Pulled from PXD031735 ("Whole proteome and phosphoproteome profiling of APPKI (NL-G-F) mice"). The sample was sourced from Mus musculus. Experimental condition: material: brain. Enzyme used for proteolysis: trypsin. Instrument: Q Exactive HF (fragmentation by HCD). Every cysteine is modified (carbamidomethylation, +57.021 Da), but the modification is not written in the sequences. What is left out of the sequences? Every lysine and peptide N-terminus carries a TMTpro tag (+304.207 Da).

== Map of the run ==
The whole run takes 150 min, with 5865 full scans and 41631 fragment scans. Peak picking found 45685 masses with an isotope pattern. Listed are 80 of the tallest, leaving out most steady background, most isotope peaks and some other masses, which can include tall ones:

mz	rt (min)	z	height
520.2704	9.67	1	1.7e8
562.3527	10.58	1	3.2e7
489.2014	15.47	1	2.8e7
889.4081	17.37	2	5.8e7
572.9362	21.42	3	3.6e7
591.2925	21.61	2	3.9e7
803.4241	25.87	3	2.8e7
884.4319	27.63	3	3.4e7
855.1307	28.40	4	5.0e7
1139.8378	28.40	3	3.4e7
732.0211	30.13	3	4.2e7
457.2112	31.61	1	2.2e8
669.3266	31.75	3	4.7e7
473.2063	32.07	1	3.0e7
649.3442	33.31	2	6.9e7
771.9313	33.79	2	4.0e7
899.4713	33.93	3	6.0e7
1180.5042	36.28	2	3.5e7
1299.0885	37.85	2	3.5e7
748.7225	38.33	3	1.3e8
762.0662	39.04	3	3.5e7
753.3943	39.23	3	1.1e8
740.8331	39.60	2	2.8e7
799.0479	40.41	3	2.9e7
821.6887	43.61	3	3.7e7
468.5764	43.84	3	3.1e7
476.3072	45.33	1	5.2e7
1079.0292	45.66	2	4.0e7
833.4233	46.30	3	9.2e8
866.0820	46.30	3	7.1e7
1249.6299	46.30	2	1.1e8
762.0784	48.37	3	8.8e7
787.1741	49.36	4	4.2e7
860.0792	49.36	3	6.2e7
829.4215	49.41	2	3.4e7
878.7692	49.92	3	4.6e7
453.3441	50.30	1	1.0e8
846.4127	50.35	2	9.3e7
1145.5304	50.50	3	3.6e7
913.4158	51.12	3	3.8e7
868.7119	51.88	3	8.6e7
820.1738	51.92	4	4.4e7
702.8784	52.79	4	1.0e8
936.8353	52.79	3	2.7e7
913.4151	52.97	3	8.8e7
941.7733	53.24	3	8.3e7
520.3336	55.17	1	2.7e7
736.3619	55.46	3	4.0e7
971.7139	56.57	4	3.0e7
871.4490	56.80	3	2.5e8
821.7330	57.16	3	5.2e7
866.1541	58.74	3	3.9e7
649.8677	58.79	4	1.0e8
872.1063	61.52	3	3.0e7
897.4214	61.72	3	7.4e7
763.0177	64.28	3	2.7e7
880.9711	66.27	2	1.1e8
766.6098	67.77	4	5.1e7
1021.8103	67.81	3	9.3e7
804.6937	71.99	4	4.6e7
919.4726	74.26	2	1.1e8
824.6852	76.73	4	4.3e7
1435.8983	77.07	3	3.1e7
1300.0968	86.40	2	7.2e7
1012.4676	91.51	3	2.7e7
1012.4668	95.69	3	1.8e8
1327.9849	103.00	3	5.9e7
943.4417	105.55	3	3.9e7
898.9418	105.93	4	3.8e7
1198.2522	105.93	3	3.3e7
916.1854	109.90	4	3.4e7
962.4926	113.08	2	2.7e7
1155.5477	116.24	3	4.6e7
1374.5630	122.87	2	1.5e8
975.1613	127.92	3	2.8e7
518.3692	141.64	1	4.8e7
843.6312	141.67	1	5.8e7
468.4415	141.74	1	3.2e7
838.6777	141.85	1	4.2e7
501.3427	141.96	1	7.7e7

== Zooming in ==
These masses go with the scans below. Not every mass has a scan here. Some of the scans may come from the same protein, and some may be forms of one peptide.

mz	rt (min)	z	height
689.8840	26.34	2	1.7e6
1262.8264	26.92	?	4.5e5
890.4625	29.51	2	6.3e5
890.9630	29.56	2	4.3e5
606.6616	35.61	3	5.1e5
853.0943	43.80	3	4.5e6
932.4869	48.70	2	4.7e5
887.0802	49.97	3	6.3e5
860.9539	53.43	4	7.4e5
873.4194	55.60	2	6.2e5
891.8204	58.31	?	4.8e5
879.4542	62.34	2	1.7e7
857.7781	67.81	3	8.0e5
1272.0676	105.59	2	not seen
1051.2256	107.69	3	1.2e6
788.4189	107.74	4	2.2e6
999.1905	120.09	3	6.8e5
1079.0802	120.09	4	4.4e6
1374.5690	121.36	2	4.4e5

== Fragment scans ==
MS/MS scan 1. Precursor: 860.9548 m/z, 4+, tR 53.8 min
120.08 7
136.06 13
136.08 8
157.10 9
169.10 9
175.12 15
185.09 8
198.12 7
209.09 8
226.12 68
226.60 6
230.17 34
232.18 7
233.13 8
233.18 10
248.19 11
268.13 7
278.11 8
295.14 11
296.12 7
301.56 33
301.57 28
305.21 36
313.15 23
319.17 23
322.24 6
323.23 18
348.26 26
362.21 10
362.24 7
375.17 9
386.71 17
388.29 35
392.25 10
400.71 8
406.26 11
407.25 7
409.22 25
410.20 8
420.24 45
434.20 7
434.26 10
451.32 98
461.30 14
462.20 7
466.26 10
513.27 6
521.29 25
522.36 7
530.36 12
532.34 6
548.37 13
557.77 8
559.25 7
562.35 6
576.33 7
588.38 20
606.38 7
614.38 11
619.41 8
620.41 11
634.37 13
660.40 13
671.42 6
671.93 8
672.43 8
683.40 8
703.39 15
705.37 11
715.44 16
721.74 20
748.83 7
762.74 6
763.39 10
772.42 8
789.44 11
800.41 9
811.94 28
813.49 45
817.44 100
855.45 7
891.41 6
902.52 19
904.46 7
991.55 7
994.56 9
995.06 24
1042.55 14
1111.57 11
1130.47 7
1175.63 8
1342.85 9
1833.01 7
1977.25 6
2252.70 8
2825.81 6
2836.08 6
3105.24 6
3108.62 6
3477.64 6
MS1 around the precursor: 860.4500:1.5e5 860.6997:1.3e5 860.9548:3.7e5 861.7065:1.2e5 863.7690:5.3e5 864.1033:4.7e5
Sequences that fit:
1. DTLS[+79.9663]NPQSPQPSPYNSPKPQHK with an M+1 precursor (98%)
Annotation: 136.08 immonium Y | 295.14 internal PQS-H2O | 305.21 tag ion | 313.15 internal PQS | 375.17 internal PYN | 392.25 a1 | 407.25 y4++ | 410.20 internal PQSP | 420.24 b1 | 451.32 y1 | 462.20 internal SPYN | 521.29 b2 | 559.25 internal PSPYN | 588.38 y2 | 606.38 a3 | 634.37 b3 | 671.93 y6++ | 672.43 y6++ 13C | 703.39 b4-H3PO4 | 715.44 y7++ | 813.49 y4 | 817.44 b5-H3PO4 | 902.52 y10++ | 991.55 internal PYNSPK | 994.56 y12++ | 995.06 y12++ 13C | 1042.55 b7-H3PO4 | 1342.85 y6

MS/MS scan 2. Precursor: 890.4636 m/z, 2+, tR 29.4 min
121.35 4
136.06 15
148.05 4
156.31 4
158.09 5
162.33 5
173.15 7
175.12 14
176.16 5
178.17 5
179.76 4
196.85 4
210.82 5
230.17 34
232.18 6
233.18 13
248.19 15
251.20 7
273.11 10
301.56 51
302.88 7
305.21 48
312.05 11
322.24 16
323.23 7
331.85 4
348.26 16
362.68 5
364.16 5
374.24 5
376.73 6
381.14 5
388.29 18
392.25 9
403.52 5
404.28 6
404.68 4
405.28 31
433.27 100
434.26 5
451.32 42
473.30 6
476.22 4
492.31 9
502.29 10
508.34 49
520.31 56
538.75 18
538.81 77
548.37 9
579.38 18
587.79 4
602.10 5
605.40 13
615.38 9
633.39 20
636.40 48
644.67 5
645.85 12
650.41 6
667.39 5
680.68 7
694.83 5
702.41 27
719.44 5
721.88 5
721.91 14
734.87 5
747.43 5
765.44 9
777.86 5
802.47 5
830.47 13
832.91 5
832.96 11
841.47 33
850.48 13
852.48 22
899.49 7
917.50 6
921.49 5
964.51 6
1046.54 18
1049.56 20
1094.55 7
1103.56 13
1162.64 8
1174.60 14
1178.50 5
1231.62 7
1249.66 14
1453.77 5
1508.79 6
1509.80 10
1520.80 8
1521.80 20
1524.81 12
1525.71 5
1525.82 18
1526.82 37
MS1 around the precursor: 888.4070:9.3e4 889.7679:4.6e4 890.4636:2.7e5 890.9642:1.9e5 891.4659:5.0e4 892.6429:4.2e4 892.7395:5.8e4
Sequences that fit:
1. QSLS[+79.9663]QSEGAGK (99%)
Annotation: 305.21 tag ion | 405.28 a1 | 433.27 b1 | 451.32 y1 | 492.31 a2 | 502.29 b2-H2O | 508.34 y2 | 520.31 b2 | 579.38 y3 | 605.40 a3 | 615.38 b3-H2O | 633.39 b3 | 636.40 y4 | 702.41 b4-H3PO4 | 747.43 y5-H2O | 765.44 y5 | 830.47 b5-H3PO4 | 841.47 parent-H3PO4++ | 852.48 y6 | 917.50 b6-H3PO4 | 1046.54 b7-H3PO4 | 1049.56 y8-H3PO4 | 1103.56 b8-H3PO4 | 1162.64 y9-H3PO4 | 1174.60 b9-H3PO4 | 1231.62 b10-H3PO4 | 1249.66 y10-H3PO4

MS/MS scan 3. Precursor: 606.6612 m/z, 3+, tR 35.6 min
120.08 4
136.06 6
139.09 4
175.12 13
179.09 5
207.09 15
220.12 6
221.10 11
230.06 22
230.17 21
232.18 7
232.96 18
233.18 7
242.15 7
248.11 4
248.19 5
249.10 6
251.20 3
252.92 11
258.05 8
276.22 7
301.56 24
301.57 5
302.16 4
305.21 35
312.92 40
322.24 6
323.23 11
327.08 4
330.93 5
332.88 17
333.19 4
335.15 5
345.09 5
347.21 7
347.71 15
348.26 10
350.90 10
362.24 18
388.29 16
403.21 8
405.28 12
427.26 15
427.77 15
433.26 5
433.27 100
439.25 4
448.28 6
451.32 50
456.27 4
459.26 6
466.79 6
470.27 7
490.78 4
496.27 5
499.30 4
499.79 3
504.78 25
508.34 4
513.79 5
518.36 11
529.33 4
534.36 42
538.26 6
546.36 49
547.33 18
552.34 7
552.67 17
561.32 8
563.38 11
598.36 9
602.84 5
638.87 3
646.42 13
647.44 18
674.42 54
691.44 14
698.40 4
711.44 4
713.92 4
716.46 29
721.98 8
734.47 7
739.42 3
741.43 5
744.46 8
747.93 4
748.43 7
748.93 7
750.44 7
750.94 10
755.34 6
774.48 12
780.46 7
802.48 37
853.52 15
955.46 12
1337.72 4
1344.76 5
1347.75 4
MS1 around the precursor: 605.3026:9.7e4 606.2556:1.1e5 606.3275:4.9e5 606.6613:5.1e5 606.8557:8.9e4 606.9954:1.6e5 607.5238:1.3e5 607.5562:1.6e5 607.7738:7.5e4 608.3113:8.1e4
Sequences that fit:
1. QLQQHS[+79.9663]LM[+15.9949]K with an M+1 precursor (99%)
Annotation: 305.21 tag ion | 347.71 y3-NH3++ | 405.28 a1 | 433.27 b1 | 451.32 y1 | 459.26 y5-H3PO4++ | 470.27 b5++ | 504.78 b6-H3PO4++ | 518.36 a2 | 529.33 b2-NH3 | 534.36 y2-CH4SO | 546.36 b2 | 561.32 b7-H3PO4++ | 598.36 y2 | 646.42 a3 | 647.44 y3-CH4SO | 674.42 b3 | 711.44 y3 | 774.48 a4 | 780.46 y4-H3PO4 | 802.48 b4

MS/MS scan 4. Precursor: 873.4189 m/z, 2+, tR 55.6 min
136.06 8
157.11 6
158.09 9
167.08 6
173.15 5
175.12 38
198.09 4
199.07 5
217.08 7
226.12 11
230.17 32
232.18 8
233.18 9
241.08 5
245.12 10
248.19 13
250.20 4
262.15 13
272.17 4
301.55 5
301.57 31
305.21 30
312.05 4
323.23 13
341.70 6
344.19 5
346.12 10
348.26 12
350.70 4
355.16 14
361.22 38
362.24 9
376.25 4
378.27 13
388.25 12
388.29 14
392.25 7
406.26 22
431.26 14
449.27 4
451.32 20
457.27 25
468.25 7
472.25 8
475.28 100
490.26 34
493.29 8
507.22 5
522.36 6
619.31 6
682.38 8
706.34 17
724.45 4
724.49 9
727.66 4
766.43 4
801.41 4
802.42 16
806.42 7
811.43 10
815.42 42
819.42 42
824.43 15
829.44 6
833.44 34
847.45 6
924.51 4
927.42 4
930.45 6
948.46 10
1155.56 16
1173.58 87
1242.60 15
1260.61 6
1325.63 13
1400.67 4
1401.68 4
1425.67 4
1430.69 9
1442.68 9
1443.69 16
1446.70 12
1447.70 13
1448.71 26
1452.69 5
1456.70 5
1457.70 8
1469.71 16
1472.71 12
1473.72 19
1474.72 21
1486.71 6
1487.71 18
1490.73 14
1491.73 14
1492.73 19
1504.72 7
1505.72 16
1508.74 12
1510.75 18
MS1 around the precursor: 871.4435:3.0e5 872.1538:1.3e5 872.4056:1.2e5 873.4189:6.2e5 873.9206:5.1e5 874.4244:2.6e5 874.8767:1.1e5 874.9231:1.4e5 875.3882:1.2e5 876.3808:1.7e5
Sequences that fit:
1. TS[+79.9663]PQELSEEVSR (99%)
Annotation: 157.11 y1-H2O | 158.09 y1-NH3 | 175.12 y1 | 245.12 y2-NH3 | 262.15 y2 | 305.21 tag ion | 344.19 y3-NH3 | 346.12 internal SEE | 355.16 internal PQE | 361.22 y3 | 378.27 a1 | 406.26 b1 | 468.25 internal PQEL | 472.25 y4-H2O | 475.28 b2-H3PO4 | 490.26 y4 | 619.31 y5 | 706.34 y6 | 801.41 y7-H2O | 819.42 y7 | 824.43 parent-H3PO4++ | 829.44 b5-H3PO4 | 927.42 b5 | 930.45 y8-H2O | 948.46 y8 | 1155.56 y10-H2O | 1173.58 y10 | 1242.60 y11-H3PO4

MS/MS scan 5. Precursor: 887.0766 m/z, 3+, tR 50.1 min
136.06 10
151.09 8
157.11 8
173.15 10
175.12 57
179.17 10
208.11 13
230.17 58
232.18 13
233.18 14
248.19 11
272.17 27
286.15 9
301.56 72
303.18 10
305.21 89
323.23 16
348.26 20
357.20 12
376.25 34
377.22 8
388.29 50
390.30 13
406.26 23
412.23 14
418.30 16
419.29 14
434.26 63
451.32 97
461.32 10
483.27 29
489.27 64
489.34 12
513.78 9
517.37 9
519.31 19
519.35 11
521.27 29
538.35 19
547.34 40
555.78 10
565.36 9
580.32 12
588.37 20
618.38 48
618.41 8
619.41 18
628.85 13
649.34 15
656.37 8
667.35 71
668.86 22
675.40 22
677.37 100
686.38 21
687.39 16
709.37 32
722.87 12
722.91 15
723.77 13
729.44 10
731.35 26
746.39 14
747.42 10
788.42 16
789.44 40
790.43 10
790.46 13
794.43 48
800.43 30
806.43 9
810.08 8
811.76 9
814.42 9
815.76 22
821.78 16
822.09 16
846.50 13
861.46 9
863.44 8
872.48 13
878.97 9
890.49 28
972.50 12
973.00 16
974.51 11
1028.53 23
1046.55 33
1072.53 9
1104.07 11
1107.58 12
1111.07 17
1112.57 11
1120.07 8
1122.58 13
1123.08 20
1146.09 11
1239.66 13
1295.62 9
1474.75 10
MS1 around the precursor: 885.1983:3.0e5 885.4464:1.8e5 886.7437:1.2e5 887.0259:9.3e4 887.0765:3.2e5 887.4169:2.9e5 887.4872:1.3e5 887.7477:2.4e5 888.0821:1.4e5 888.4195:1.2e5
Sequences that fit:
1. ELAGNTSS[+79.9663]PPLS[+79.9663]PGRPSPM[+15.9949]QR (80%)
2. ELAGNTS[+79.9663]SPPLS[+79.9663]PGRPSPM[+15.9949]QR (10%)
The fragments leave the site open.
Annotation for the first candidate: 157.11 y1-H2O | 175.12 y1 | 286.15 y2-NH3 | 303.18 y2 | 305.21 tag ion | 406.26 a1 | 434.26 b1 | 483.27 y4-CH4SO | 489.27 y9-CH4SO++ | 519.35 a2 | 521.27 y9++ | 547.34 b2 | 555.78 y10-H3PO4++ | 618.38 b3 | 667.35 y6-CH4SO | 675.40 b4 | 709.37 y13-H3PO4++ | 731.35 y6 | 789.44 b5 | 872.48 b6-H2O | 890.49 b6 | 1046.55 b8-H3PO4

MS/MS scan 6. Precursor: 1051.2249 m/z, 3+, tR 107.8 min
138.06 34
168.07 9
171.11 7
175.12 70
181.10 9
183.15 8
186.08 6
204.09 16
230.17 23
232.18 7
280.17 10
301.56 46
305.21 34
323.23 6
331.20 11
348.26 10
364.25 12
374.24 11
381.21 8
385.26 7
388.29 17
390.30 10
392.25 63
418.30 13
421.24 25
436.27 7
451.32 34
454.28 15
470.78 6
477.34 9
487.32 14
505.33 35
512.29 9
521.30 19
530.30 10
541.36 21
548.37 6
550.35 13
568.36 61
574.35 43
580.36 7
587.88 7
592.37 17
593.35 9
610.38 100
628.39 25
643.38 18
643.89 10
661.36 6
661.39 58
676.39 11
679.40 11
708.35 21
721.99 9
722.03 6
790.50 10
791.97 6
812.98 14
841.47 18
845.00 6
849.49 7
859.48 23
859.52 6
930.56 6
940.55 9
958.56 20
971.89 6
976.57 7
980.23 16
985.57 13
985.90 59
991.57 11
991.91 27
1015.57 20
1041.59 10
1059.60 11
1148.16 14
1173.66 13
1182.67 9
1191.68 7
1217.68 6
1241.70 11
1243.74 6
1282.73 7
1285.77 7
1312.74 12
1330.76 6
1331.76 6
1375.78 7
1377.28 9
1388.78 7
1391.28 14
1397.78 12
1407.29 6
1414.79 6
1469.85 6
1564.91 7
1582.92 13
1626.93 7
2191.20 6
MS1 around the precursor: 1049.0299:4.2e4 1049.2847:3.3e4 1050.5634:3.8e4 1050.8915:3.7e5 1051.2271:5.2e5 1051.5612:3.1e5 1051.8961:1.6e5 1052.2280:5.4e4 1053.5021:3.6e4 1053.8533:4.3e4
Sequences that fit:
1. SLSSPTVT[+79.9663]LSAPLEGAKDS[+79.9663]PIRR with an M+1 precursor (65%)
2. SLSSPTVTLS[+79.9663]APLEGAKDS[+79.9663]PIRR with an M+1 precursor (15%)
3. SLSSPT[+79.9663]VTLSAPLEGAKDS[+79.9663]PIRR with an M+1 precursor (10%)
4. SLSS[+79.9663]PTVTLSAPLEGAKDS[+79.9663]PIRR with an M+1 precursor (10%)
The fragments leave the site open.
Annotation for the first candidate: 175.12 y1 | 305.21 tag ion | 364.25 a1 | 392.25 b1 | 477.34 a2 | 487.32 b2-H2O | 505.33 b2 | 541.36 y4 | 574.35 b3-H2O | 592.37 b3 | 610.38 y5-H3PO4 | 661.39 b4-H2O | 676.39 internal GAKD | 679.40 b4 | 708.35 y5 | 812.98 y12-H3PO4++ | 859.48 b6-H2O | 958.56 b7-H2O | 976.57 b7 | 1059.60 b8-H3PO4 | 1285.77 y9-H3PO4 | 1330.76 b11-H3PO4 | 1331.76 b11-H3PO4 13C

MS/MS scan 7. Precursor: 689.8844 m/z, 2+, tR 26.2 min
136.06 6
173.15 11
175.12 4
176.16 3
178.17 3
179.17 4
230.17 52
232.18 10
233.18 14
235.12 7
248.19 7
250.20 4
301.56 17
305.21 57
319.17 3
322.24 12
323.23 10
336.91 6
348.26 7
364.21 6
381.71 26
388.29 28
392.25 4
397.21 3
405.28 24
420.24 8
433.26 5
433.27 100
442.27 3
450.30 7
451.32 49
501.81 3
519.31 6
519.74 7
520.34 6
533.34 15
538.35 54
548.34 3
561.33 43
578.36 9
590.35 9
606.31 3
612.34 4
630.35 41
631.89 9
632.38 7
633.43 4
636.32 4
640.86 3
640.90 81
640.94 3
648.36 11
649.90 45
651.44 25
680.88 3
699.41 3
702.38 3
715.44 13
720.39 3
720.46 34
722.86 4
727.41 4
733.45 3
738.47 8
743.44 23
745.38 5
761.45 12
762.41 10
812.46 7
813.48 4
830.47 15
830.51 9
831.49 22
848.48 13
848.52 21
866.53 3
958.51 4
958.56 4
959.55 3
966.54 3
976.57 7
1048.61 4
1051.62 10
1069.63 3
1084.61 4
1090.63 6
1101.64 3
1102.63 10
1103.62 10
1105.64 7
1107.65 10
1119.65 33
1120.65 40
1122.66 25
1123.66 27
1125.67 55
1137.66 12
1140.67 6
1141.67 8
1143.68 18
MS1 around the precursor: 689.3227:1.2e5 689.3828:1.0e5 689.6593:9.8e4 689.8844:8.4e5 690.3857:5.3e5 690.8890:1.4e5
Sequences that fit:
1. AGS[+79.9663]QLSK (15%)
2. AGQS[+79.9663]LSK (15%)
Two adjacent residues could be the other way round.
Annotation for the first candidate: 305.21 tag ion | 348.26 a1 | 405.28 a2 | 433.27 b2 | 451.32 y1 | 520.34 y2-H2O | 538.35 y2 | 630.35 b4-H3PO4 | 633.43 y3-H2O | 640.90 parent-H3PO4++ | 651.44 y3 | 680.88 parent-H2O++ | 743.44 b5-H3PO4 | 830.47 b6-H3PO4 | 848.52 y5-H3PO4

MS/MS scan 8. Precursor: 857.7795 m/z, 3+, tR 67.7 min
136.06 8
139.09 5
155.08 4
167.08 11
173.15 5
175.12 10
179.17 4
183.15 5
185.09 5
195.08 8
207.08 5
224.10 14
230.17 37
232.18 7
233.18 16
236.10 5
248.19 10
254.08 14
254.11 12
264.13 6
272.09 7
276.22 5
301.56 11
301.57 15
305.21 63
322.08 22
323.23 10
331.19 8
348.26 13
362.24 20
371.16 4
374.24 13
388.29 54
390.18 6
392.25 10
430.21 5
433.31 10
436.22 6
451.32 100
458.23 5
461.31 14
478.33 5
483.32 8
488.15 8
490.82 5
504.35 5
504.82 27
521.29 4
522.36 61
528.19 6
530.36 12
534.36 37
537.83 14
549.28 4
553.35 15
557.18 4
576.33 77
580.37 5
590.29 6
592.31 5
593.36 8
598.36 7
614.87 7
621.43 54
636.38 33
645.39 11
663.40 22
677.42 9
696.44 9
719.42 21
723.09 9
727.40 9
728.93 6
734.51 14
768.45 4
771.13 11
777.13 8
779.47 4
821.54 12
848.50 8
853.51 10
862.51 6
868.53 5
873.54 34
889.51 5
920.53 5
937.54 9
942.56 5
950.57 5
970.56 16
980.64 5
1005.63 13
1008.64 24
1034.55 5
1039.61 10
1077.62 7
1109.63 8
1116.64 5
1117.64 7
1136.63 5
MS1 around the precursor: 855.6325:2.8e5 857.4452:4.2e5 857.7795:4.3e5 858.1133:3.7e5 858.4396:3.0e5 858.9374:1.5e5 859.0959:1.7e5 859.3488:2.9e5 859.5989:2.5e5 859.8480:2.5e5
Sequences that fit:
1. GVDKPPS[+79.9663]PS[+79.9663]PIEM[+15.9949]K with an M+1 precursor (99%)
Annotation: 305.21 tag ion | 362.24 b1 | 433.31 a2 | 451.32 y1 | 461.31 b2 | 504.82 b4++ | 534.36 y2-CH4SO | 553.35 b5++ | 576.33 b3 | 593.36 b6-NH3++ | 598.36 y2 | 636.38 b7-H3PO4++ | 645.39 internal DKP | 663.40 y3-CH4SO | 727.40 y3 | 873.54 y5-CH4SO | 937.54 y5 | 980.64 a4 | 1008.64 b4

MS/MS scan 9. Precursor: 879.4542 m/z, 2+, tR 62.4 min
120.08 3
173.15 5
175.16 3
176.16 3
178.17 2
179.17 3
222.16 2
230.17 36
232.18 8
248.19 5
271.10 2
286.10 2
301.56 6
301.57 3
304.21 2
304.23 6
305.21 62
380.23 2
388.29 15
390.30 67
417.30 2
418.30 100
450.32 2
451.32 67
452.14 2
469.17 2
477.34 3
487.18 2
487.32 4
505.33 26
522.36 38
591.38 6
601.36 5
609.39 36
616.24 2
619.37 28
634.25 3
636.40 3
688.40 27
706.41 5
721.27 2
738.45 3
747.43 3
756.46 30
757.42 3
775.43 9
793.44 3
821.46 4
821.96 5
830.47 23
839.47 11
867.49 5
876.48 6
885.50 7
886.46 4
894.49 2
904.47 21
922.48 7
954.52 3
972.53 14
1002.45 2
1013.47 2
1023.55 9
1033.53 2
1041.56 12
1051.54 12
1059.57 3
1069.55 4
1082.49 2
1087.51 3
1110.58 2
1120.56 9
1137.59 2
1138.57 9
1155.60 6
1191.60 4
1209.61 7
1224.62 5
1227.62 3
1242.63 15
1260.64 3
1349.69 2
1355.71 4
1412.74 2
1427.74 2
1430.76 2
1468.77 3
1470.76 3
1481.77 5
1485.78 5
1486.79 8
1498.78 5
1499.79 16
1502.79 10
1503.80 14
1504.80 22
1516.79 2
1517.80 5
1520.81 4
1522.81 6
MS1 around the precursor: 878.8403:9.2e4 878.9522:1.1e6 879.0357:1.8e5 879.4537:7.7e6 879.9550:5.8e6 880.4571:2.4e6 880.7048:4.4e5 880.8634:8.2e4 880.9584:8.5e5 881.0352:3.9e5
Sequences that fit:
1. ISNSS[+79.9663]EFSAK (55%)
2. ISNS[+79.9663]SEFSAK (40%)
The fragments leave the site open.
Annotation for the first candidate: 120.08 immonium F | 305.21 tag ion | 390.30 a1 | 418.30 b1 | 451.32 y1 | 477.34 a2 | 487.32 b2-H2O | 505.33 b2 | 522.36 y2 | 591.38 a3 | 601.36 b3-H2O | 609.39 y3 | 619.37 b3 | 688.40 b4-H2O | 706.41 b4 | 738.45 y4-H2O | 756.46 y4 | 775.43 b5-H3PO4 | 830.47 parent-H3PO4++ | 867.49 y5-H2O | 885.50 y5 | 904.47 b6-H3PO4 | 954.52 y6-H3PO4 | 1002.45 b6 | 1041.56 y7-H3PO4 | 1051.54 b7-H3PO4 | 1138.57 b8-H3PO4 | 1155.60 y8-H3PO4 | 1209.61 b9-H3PO4 | 1242.63 y9-H3PO4

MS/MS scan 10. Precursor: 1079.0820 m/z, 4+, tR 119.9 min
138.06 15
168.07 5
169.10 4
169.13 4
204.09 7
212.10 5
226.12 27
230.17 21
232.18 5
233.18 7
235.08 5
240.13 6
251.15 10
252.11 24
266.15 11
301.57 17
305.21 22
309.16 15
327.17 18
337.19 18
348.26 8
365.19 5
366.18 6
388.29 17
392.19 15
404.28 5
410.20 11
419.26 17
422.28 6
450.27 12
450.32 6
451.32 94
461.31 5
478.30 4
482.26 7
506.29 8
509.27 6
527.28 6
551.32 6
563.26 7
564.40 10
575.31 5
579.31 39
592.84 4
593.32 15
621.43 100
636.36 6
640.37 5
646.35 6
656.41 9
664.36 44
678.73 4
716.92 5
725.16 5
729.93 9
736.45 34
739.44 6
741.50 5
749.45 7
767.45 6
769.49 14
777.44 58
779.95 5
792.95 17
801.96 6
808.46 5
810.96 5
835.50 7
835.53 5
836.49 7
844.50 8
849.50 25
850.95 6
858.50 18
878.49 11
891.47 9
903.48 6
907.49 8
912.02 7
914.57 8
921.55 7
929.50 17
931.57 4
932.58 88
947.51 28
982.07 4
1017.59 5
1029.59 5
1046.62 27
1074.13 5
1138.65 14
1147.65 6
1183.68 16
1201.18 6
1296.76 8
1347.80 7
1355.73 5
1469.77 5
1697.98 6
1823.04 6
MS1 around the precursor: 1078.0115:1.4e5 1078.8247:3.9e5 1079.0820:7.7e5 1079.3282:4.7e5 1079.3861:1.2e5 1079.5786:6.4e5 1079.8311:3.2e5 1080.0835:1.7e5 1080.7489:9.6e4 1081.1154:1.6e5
Sequences that fit:
1. NSSAITS[+79.9663]PKGS[+79.9663]LPPAALEPQTTVIHNPVDGIK with an M+1 precursor (98%)
Annotation: 169.10 internal PA | 212.10 internal NP | 226.12 internal PQ | 240.13 internal PAA | 251.15 internal IH | 252.11 internal HN | 266.15 internal PPA | 305.21 tag ion | 309.16 internal PQT-H2O | 327.17 internal PQT | 337.19 internal PPAA | 365.19 internal IHN | 419.26 b1 | 450.27 internal PPAAL | 451.32 y1 | 478.30 a2 | 482.26 internal PAALE | 506.29 b2 | 527.28 internal PQTTV | 564.40 y2 | 575.31 b3-H2O | 579.31 internal PPAALE | 593.32 b3 | 621.43 y3 | 636.36 a4 | 640.37 y9-NH3++ | 646.35 b4-H2O | 664.36 b4 | 736.45 y4 | 749.45 a5 | 767.45 b10-H3PO4++ | 777.44 b5 | 835.53 y5 | 850.95 b11-H3PO4++ | 878.49 b6 | 907.49 b12-H3PO4++ | 912.02 y14++ | 914.57 y6-H2O | 932.58 y6 | 947.51 b7-H3PO4 | 1029.59 y7-NH3 | 1046.62 y7 | 1183.68 y8 | 1201.18 y20++ | 1296.76 y9 | 1823.04 y14

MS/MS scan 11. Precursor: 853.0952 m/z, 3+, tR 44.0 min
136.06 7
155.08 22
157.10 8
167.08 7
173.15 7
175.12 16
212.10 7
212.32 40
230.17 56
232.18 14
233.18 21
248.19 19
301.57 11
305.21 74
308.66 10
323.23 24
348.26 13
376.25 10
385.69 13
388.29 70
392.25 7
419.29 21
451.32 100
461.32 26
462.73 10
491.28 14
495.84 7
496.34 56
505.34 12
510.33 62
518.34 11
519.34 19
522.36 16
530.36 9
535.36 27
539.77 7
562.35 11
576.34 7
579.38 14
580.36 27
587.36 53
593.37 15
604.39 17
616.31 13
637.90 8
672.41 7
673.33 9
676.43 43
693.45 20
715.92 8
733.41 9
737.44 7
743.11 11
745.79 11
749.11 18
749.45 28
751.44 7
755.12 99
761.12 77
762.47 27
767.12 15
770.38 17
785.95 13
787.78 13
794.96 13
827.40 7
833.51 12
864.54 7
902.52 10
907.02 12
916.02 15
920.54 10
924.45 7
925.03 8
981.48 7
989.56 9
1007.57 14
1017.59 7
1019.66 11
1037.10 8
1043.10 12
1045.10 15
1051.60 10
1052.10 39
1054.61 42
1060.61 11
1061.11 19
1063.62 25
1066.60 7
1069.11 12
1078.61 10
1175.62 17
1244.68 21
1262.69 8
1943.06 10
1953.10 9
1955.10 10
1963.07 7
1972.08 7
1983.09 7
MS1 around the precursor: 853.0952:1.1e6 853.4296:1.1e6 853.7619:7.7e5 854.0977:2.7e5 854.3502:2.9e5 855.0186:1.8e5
Sequences that fit:
1. RGS[+79.9663]KPS[+79.9663]ASSAS[+79.9663]LEK (80%)
2. RGS[+79.9663]KPSAS[+79.9663]SAS[+79.9663]LEK (10%)
The fragments leave the site open.
Annotation for the first candidate: 305.21 tag ion | 451.32 y1 | 461.32 b1 | 510.33 b4-H3PO4++ | 518.34 b2 | 562.35 y2-H2O | 580.36 y2 | 587.36 b3-H3PO4 | 693.45 y3 | 762.47 y4-H3PO4 | 770.38 b8++ | 833.51 y5-H3PO4 | 920.54 y6-H3PO4 | 1007.57 y7-H3PO4 | 1019.66 b4-H3PO4 | 1078.61 y8-H3PO4

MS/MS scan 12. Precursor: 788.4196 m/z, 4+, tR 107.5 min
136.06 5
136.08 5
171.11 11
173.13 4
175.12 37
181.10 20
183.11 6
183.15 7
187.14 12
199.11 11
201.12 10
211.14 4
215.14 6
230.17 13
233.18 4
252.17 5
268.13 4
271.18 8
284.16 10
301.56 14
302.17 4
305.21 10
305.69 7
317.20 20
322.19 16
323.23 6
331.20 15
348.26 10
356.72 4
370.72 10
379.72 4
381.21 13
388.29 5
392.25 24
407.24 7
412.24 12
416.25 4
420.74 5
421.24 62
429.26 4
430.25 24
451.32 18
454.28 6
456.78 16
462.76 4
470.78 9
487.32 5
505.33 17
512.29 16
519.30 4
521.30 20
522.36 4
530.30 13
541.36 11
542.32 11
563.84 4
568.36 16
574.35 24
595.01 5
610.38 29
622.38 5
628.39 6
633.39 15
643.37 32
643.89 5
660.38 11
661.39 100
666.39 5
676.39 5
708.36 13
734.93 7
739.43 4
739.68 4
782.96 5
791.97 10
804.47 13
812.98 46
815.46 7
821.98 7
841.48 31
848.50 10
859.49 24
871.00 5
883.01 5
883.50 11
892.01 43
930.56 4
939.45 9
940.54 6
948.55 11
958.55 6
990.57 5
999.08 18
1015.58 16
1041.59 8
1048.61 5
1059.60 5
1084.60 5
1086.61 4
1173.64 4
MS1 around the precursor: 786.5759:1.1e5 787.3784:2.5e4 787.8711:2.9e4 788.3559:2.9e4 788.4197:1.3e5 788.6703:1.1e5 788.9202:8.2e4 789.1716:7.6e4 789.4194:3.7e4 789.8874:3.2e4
Sequences that fit:
1. SLSS[+79.9663]PTVTLSAPLEGAKDS[+79.9663]PIRR (50%)
2. SLS[+79.9663]SPTVTLSAPLEGAKDS[+79.9663]PIRR (50%)
The fragments leave the site open.
Annotation for the first candidate: 175.12 y1 | 271.18 y4++ | 284.16 internal TVT-H2O | 302.17 internal TVT | 305.21 tag ion | 305.69 y5-H3PO4++ | 392.25 b1 | 487.32 b2-H2O | 505.33 b2 | 541.36 y4 | 574.35 b3-H2O | 610.38 y5-H3PO4 | 661.39 b4-H3PO4 | 676.39 internal GAKD | 708.36 y5 | 812.98 y12-H3PO4++ | 848.50 y13-H3PO4++ | 859.49 b6-H3PO4 | 892.01 y14-H3PO4++ | 939.45 b6-H2O | 948.55 y15-H3PO4++ | 958.55 b7-H3PO4 | 999.08 y16-H3PO4++ | 1048.61 y17-H3PO4++ | 1059.60 b8-H3PO4

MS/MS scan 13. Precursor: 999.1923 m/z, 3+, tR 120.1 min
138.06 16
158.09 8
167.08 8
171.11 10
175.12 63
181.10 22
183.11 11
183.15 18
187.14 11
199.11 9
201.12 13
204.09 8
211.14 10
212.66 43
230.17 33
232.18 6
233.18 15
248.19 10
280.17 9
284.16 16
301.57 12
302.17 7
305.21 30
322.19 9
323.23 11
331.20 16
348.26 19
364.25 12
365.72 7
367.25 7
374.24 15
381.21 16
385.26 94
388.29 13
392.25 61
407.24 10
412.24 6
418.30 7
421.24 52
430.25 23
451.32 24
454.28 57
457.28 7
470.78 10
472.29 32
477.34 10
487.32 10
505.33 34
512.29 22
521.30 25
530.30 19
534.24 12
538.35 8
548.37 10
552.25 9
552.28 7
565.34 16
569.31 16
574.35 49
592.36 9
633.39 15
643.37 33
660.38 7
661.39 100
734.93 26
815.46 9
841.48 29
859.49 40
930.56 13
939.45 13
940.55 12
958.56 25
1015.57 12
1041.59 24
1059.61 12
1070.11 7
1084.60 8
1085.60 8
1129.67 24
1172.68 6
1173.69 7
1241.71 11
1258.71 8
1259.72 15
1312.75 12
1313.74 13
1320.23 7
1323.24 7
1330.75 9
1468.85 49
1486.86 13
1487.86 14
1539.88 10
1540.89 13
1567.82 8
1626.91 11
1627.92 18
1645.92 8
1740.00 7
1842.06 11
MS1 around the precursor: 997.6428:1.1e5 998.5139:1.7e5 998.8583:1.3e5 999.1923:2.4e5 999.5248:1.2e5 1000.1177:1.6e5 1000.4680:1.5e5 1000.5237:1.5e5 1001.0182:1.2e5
Sequences that fit:
1. SLSS[+79.9663]PTVTLSAPLEGAKDS[+79.9663]PIR with an M+1 precursor (95%)
Annotation: 158.09 y1-NH3 | 171.11 internal PT-CO | 175.12 y1 | 181.10 internal PT-H2O | 183.11 internal LS-H2O | 183.15 internal PL-CO | 199.11 internal PT | 201.12 internal LS | 211.14 internal PL | 284.16 internal TVT-H2O | 302.17 internal TVT | 305.21 tag ion | 364.25 a1 | 367.25 y3-H2O | 385.26 y3 | 392.25 b1 | 454.28 y4-H3PO4 | 477.34 a2 | 487.32 b2-H2O | 505.33 b2 | 534.24 y4-H2O | 552.25 y4 | 565.34 y8-H3PO4++ | 569.31 y5-H3PO4 | 574.35 b3-H2O | 592.36 b3 | 661.39 b4-H3PO4 | 734.93 y11-H3PO4++ | 859.49 b6-H3PO4 | 939.45 b6-H2O | 958.56 b7-H3PO4 | 1059.61 b8-H3PO4 | 1129.67 y8-H3PO4 | 1172.68 b9-H3PO4 | 1173.69 b9-H3PO4 13C | 1258.71 y9-H3PO4 | 1259.72 b10-H3PO4 | 1330.75 b11-H3PO4 | 1468.85 y11-H3PO4 | 1539.88 y12-H3PO4 | 1540.89 b13-H3PO4 | 1626.91 y13-H3PO4 | 1627.92 y13-H3PO4 13C | 1740.00 y14-H3PO4

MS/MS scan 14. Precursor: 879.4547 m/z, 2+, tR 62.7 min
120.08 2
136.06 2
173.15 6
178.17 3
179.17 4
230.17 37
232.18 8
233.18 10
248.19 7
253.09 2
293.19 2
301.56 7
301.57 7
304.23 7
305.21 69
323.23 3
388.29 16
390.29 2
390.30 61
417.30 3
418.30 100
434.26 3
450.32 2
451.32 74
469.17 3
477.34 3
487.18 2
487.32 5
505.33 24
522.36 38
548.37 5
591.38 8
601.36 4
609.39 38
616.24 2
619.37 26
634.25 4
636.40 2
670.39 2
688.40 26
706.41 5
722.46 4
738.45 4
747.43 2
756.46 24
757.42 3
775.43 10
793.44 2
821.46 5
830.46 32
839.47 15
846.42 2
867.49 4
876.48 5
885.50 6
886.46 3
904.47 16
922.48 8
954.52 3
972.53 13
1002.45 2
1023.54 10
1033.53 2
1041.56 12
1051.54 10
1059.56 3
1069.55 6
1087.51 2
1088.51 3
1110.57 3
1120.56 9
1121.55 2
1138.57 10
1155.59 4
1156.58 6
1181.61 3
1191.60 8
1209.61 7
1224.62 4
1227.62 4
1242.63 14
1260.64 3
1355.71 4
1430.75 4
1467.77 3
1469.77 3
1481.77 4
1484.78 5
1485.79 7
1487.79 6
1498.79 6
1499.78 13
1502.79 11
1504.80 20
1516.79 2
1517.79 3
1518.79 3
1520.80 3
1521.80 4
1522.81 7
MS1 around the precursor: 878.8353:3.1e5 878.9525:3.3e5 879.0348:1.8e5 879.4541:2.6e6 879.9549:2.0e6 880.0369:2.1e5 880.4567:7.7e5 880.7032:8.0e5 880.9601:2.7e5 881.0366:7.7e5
Sequences that fit:
1. ISNS[+79.9663]SEFSAK (60%)
2. ISNSS[+79.9663]EFSAK (40%)
The fragments leave the site open.
Annotation for the first candidate: 120.08 immonium F | 305.21 tag ion | 390.30 a1 | 418.30 b1 | 451.32 y1 | 477.34 a2 | 487.32 b2-H2O | 505.33 b2 | 522.36 y2 | 591.38 a3 | 601.36 b3-H2O | 609.39 y3 | 619.37 b3 | 688.40 b4-H3PO4 | 738.45 y4-H2O | 756.46 y4 | 775.43 b5-H3PO4 | 830.46 parent-H3PO4++ | 867.49 y5-H2O | 885.50 y5 | 904.47 b6-H3PO4 | 954.52 y6-H2O | 972.53 y6 | 1002.45 b6 | 1041.56 y7-H3PO4 | 1051.54 b7-H3PO4 | 1138.57 b8-H3PO4 | 1155.59 y8-H3PO4 | 1209.61 b9-H3PO4 | 1242.63 y9-H3PO4

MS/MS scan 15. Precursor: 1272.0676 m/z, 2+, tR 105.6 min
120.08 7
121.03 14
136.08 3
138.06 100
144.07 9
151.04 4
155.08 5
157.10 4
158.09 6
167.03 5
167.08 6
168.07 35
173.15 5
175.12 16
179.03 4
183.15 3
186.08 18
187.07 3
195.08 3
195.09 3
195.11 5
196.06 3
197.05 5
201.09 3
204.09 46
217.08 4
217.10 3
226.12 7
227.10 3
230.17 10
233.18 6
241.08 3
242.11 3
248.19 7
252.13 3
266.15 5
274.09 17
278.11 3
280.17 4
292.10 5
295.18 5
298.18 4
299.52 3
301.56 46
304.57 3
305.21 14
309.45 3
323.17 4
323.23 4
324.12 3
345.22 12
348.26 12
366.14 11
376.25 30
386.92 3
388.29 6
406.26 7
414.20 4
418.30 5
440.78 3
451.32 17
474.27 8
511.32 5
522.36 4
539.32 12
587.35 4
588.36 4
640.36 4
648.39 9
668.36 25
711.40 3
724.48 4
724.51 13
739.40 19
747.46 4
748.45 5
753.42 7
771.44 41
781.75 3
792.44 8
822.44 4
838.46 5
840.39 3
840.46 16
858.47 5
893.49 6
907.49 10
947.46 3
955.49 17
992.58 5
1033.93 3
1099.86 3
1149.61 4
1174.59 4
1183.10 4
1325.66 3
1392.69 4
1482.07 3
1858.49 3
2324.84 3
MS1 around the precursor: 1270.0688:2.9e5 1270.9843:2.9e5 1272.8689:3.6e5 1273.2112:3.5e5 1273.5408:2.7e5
Sequences that fit:
1. AYEAVS[+79.9663]IEQDDS[+79.9663]PSLELGR (99%)
Annotation: 136.08 immonium Y | 158.09 y1-NH3 | 175.12 y1 | 280.17 internal PSL-H2O | 298.18 internal PSL | 305.21 tag ion | 345.22 y3 | 348.26 a1 | 376.25 b1 | 474.27 y4 | 511.32 a2 | 539.32 b2 | 587.35 y5 | 640.36 a3 | 668.36 b3 | 711.40 a4 | 739.40 b4 | 753.42 y7-H2O | 771.44 y7 | 838.46 b5 | 840.46 y8-H3PO4 | 907.49 b6-H3PO4 | 955.49 y9-H3PO4 | 1149.61 b8-H3PO4 | 1392.69 b10-H3PO4

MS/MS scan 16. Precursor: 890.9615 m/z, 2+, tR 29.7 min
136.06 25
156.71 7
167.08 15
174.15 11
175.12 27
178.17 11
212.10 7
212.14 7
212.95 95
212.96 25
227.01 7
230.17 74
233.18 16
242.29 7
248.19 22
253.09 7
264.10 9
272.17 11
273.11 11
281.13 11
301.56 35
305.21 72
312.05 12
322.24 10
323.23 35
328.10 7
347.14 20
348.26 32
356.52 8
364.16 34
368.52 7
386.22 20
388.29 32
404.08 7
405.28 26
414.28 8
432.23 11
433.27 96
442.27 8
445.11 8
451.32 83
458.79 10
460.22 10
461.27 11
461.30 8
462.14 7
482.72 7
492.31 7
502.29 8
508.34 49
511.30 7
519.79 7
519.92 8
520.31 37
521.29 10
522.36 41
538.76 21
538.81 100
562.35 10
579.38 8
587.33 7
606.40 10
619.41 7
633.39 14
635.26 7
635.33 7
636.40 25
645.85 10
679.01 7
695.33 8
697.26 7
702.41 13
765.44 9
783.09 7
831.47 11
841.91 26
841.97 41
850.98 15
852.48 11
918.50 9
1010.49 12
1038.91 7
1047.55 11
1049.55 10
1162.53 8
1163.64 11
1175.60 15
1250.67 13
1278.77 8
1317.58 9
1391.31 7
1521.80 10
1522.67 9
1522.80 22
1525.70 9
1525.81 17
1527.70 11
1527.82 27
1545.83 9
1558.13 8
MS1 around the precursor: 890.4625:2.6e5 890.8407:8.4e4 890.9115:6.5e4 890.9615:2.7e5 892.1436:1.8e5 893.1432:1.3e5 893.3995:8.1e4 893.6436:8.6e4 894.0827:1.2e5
Sequences that fit:
1. QSLS[+79.9663]QSEGAGK with an M+1 precursor (95%)
Annotation: 305.21 tag ion | 405.28 a1 | 433.27 b1 | 451.32 y1 | 492.31 a2 | 502.29 b2-H2O | 508.34 y2 | 520.31 b2 | 562.35 y3-NH3 | 579.38 y3 | 633.39 b3 | 636.40 y4 | 702.41 b4-H3PO4 | 765.44 y5 | 852.48 y6 | 1049.55 y8-H3PO4

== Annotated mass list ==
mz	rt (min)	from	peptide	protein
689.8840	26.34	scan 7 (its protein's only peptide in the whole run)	AGS[+79.9663]QLSK (only a guess)	Arhgef4, if the peptide is right (rests on one peptide)
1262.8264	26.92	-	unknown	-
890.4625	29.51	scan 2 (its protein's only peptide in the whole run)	QSLS[+79.9663]QSEGAGK	Osbpl6 (rests on one peptide)
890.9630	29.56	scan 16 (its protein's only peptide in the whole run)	QSLS[+79.9663]QSEGAGK with an M+1 precursor	Osbpl6 (rests on one peptide)
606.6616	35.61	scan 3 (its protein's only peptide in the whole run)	QLQQHS[+79.9663]LM[+15.9949]K with an M+1 precursor	Lrrtm4 (rests on one peptide)
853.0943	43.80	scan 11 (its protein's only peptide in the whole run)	RGS[+79.9663]KPS[+79.9663]ASSAS[+79.9663]LEK (site uncertain)	Hrh3 (rests on one peptide)
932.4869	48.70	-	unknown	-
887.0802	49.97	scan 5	ELAGNTSS[+79.9663]PPLS[+79.9663]PGRPSPM[+15.9949]QR (site uncertain)	Bcl11a
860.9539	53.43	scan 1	DTLS[+79.9663]NPQSPQPSPYNSPKPQHK with an M+1 precursor	Nedd4l
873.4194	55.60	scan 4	TS[+79.9663]PQELSEEVSR	Nedd4l
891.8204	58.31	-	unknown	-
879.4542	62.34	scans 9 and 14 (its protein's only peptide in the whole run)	ISNS[+79.9663]SEFSAK (site uncertain)	Psd3 (rests on one peptide)
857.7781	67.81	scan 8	GVDKPPS[+79.9663]PS[+79.9663]PIEM[+15.9949]K with an M+1 precursor	Bcl11a
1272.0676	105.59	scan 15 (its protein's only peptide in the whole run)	AYEAVS[+79.9663]IEQDDS[+79.9663]PSLELGR	Lrrtm4 (rests on one peptide)
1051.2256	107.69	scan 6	SLSSPTVT[+79.9663]LSAPLEGAKDS[+79.9663]PIRR with an M+1 precursor (site uncertain)	Nedd4l
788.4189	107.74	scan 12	SLSS[+79.9663]PTVTLSAPLEGAKDS[+79.9663]PIRR (site uncertain)	Nedd4l
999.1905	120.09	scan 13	SLSS[+79.9663]PTVTLSAPLEGAKDS[+79.9663]PIR with an M+1 precursor	Nedd4l
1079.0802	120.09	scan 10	NSSAITS[+79.9663]PKGS[+79.9663]LPPAALEPQTTVIHNPVDGIK with an M+1 precursor	Camk2b
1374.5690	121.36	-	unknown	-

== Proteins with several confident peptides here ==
- Scans 1, 4, 6, 12 and 13: 4 peptides of E3 ubiquitin-protein ligase NEDD4-like (Nedd4l, Q8CFI0). These scans cover residues 331-342, 475-497 and 501-522 of its 1004 residues.
- Scans 3 and 15: 2 peptides of Leucine-rich repeat transmembrane neuronal protein 4 (Lrrtm4, Q80XG9). These scans cover residues 456-464 and 549-567 of its 590 residues.
- Scans 5 and 8: 2 peptides of BCL11 transcription factor A (Bcl11a, Q9QYE3). These scans cover residues 80-93 and 321-341 of its 835 residues.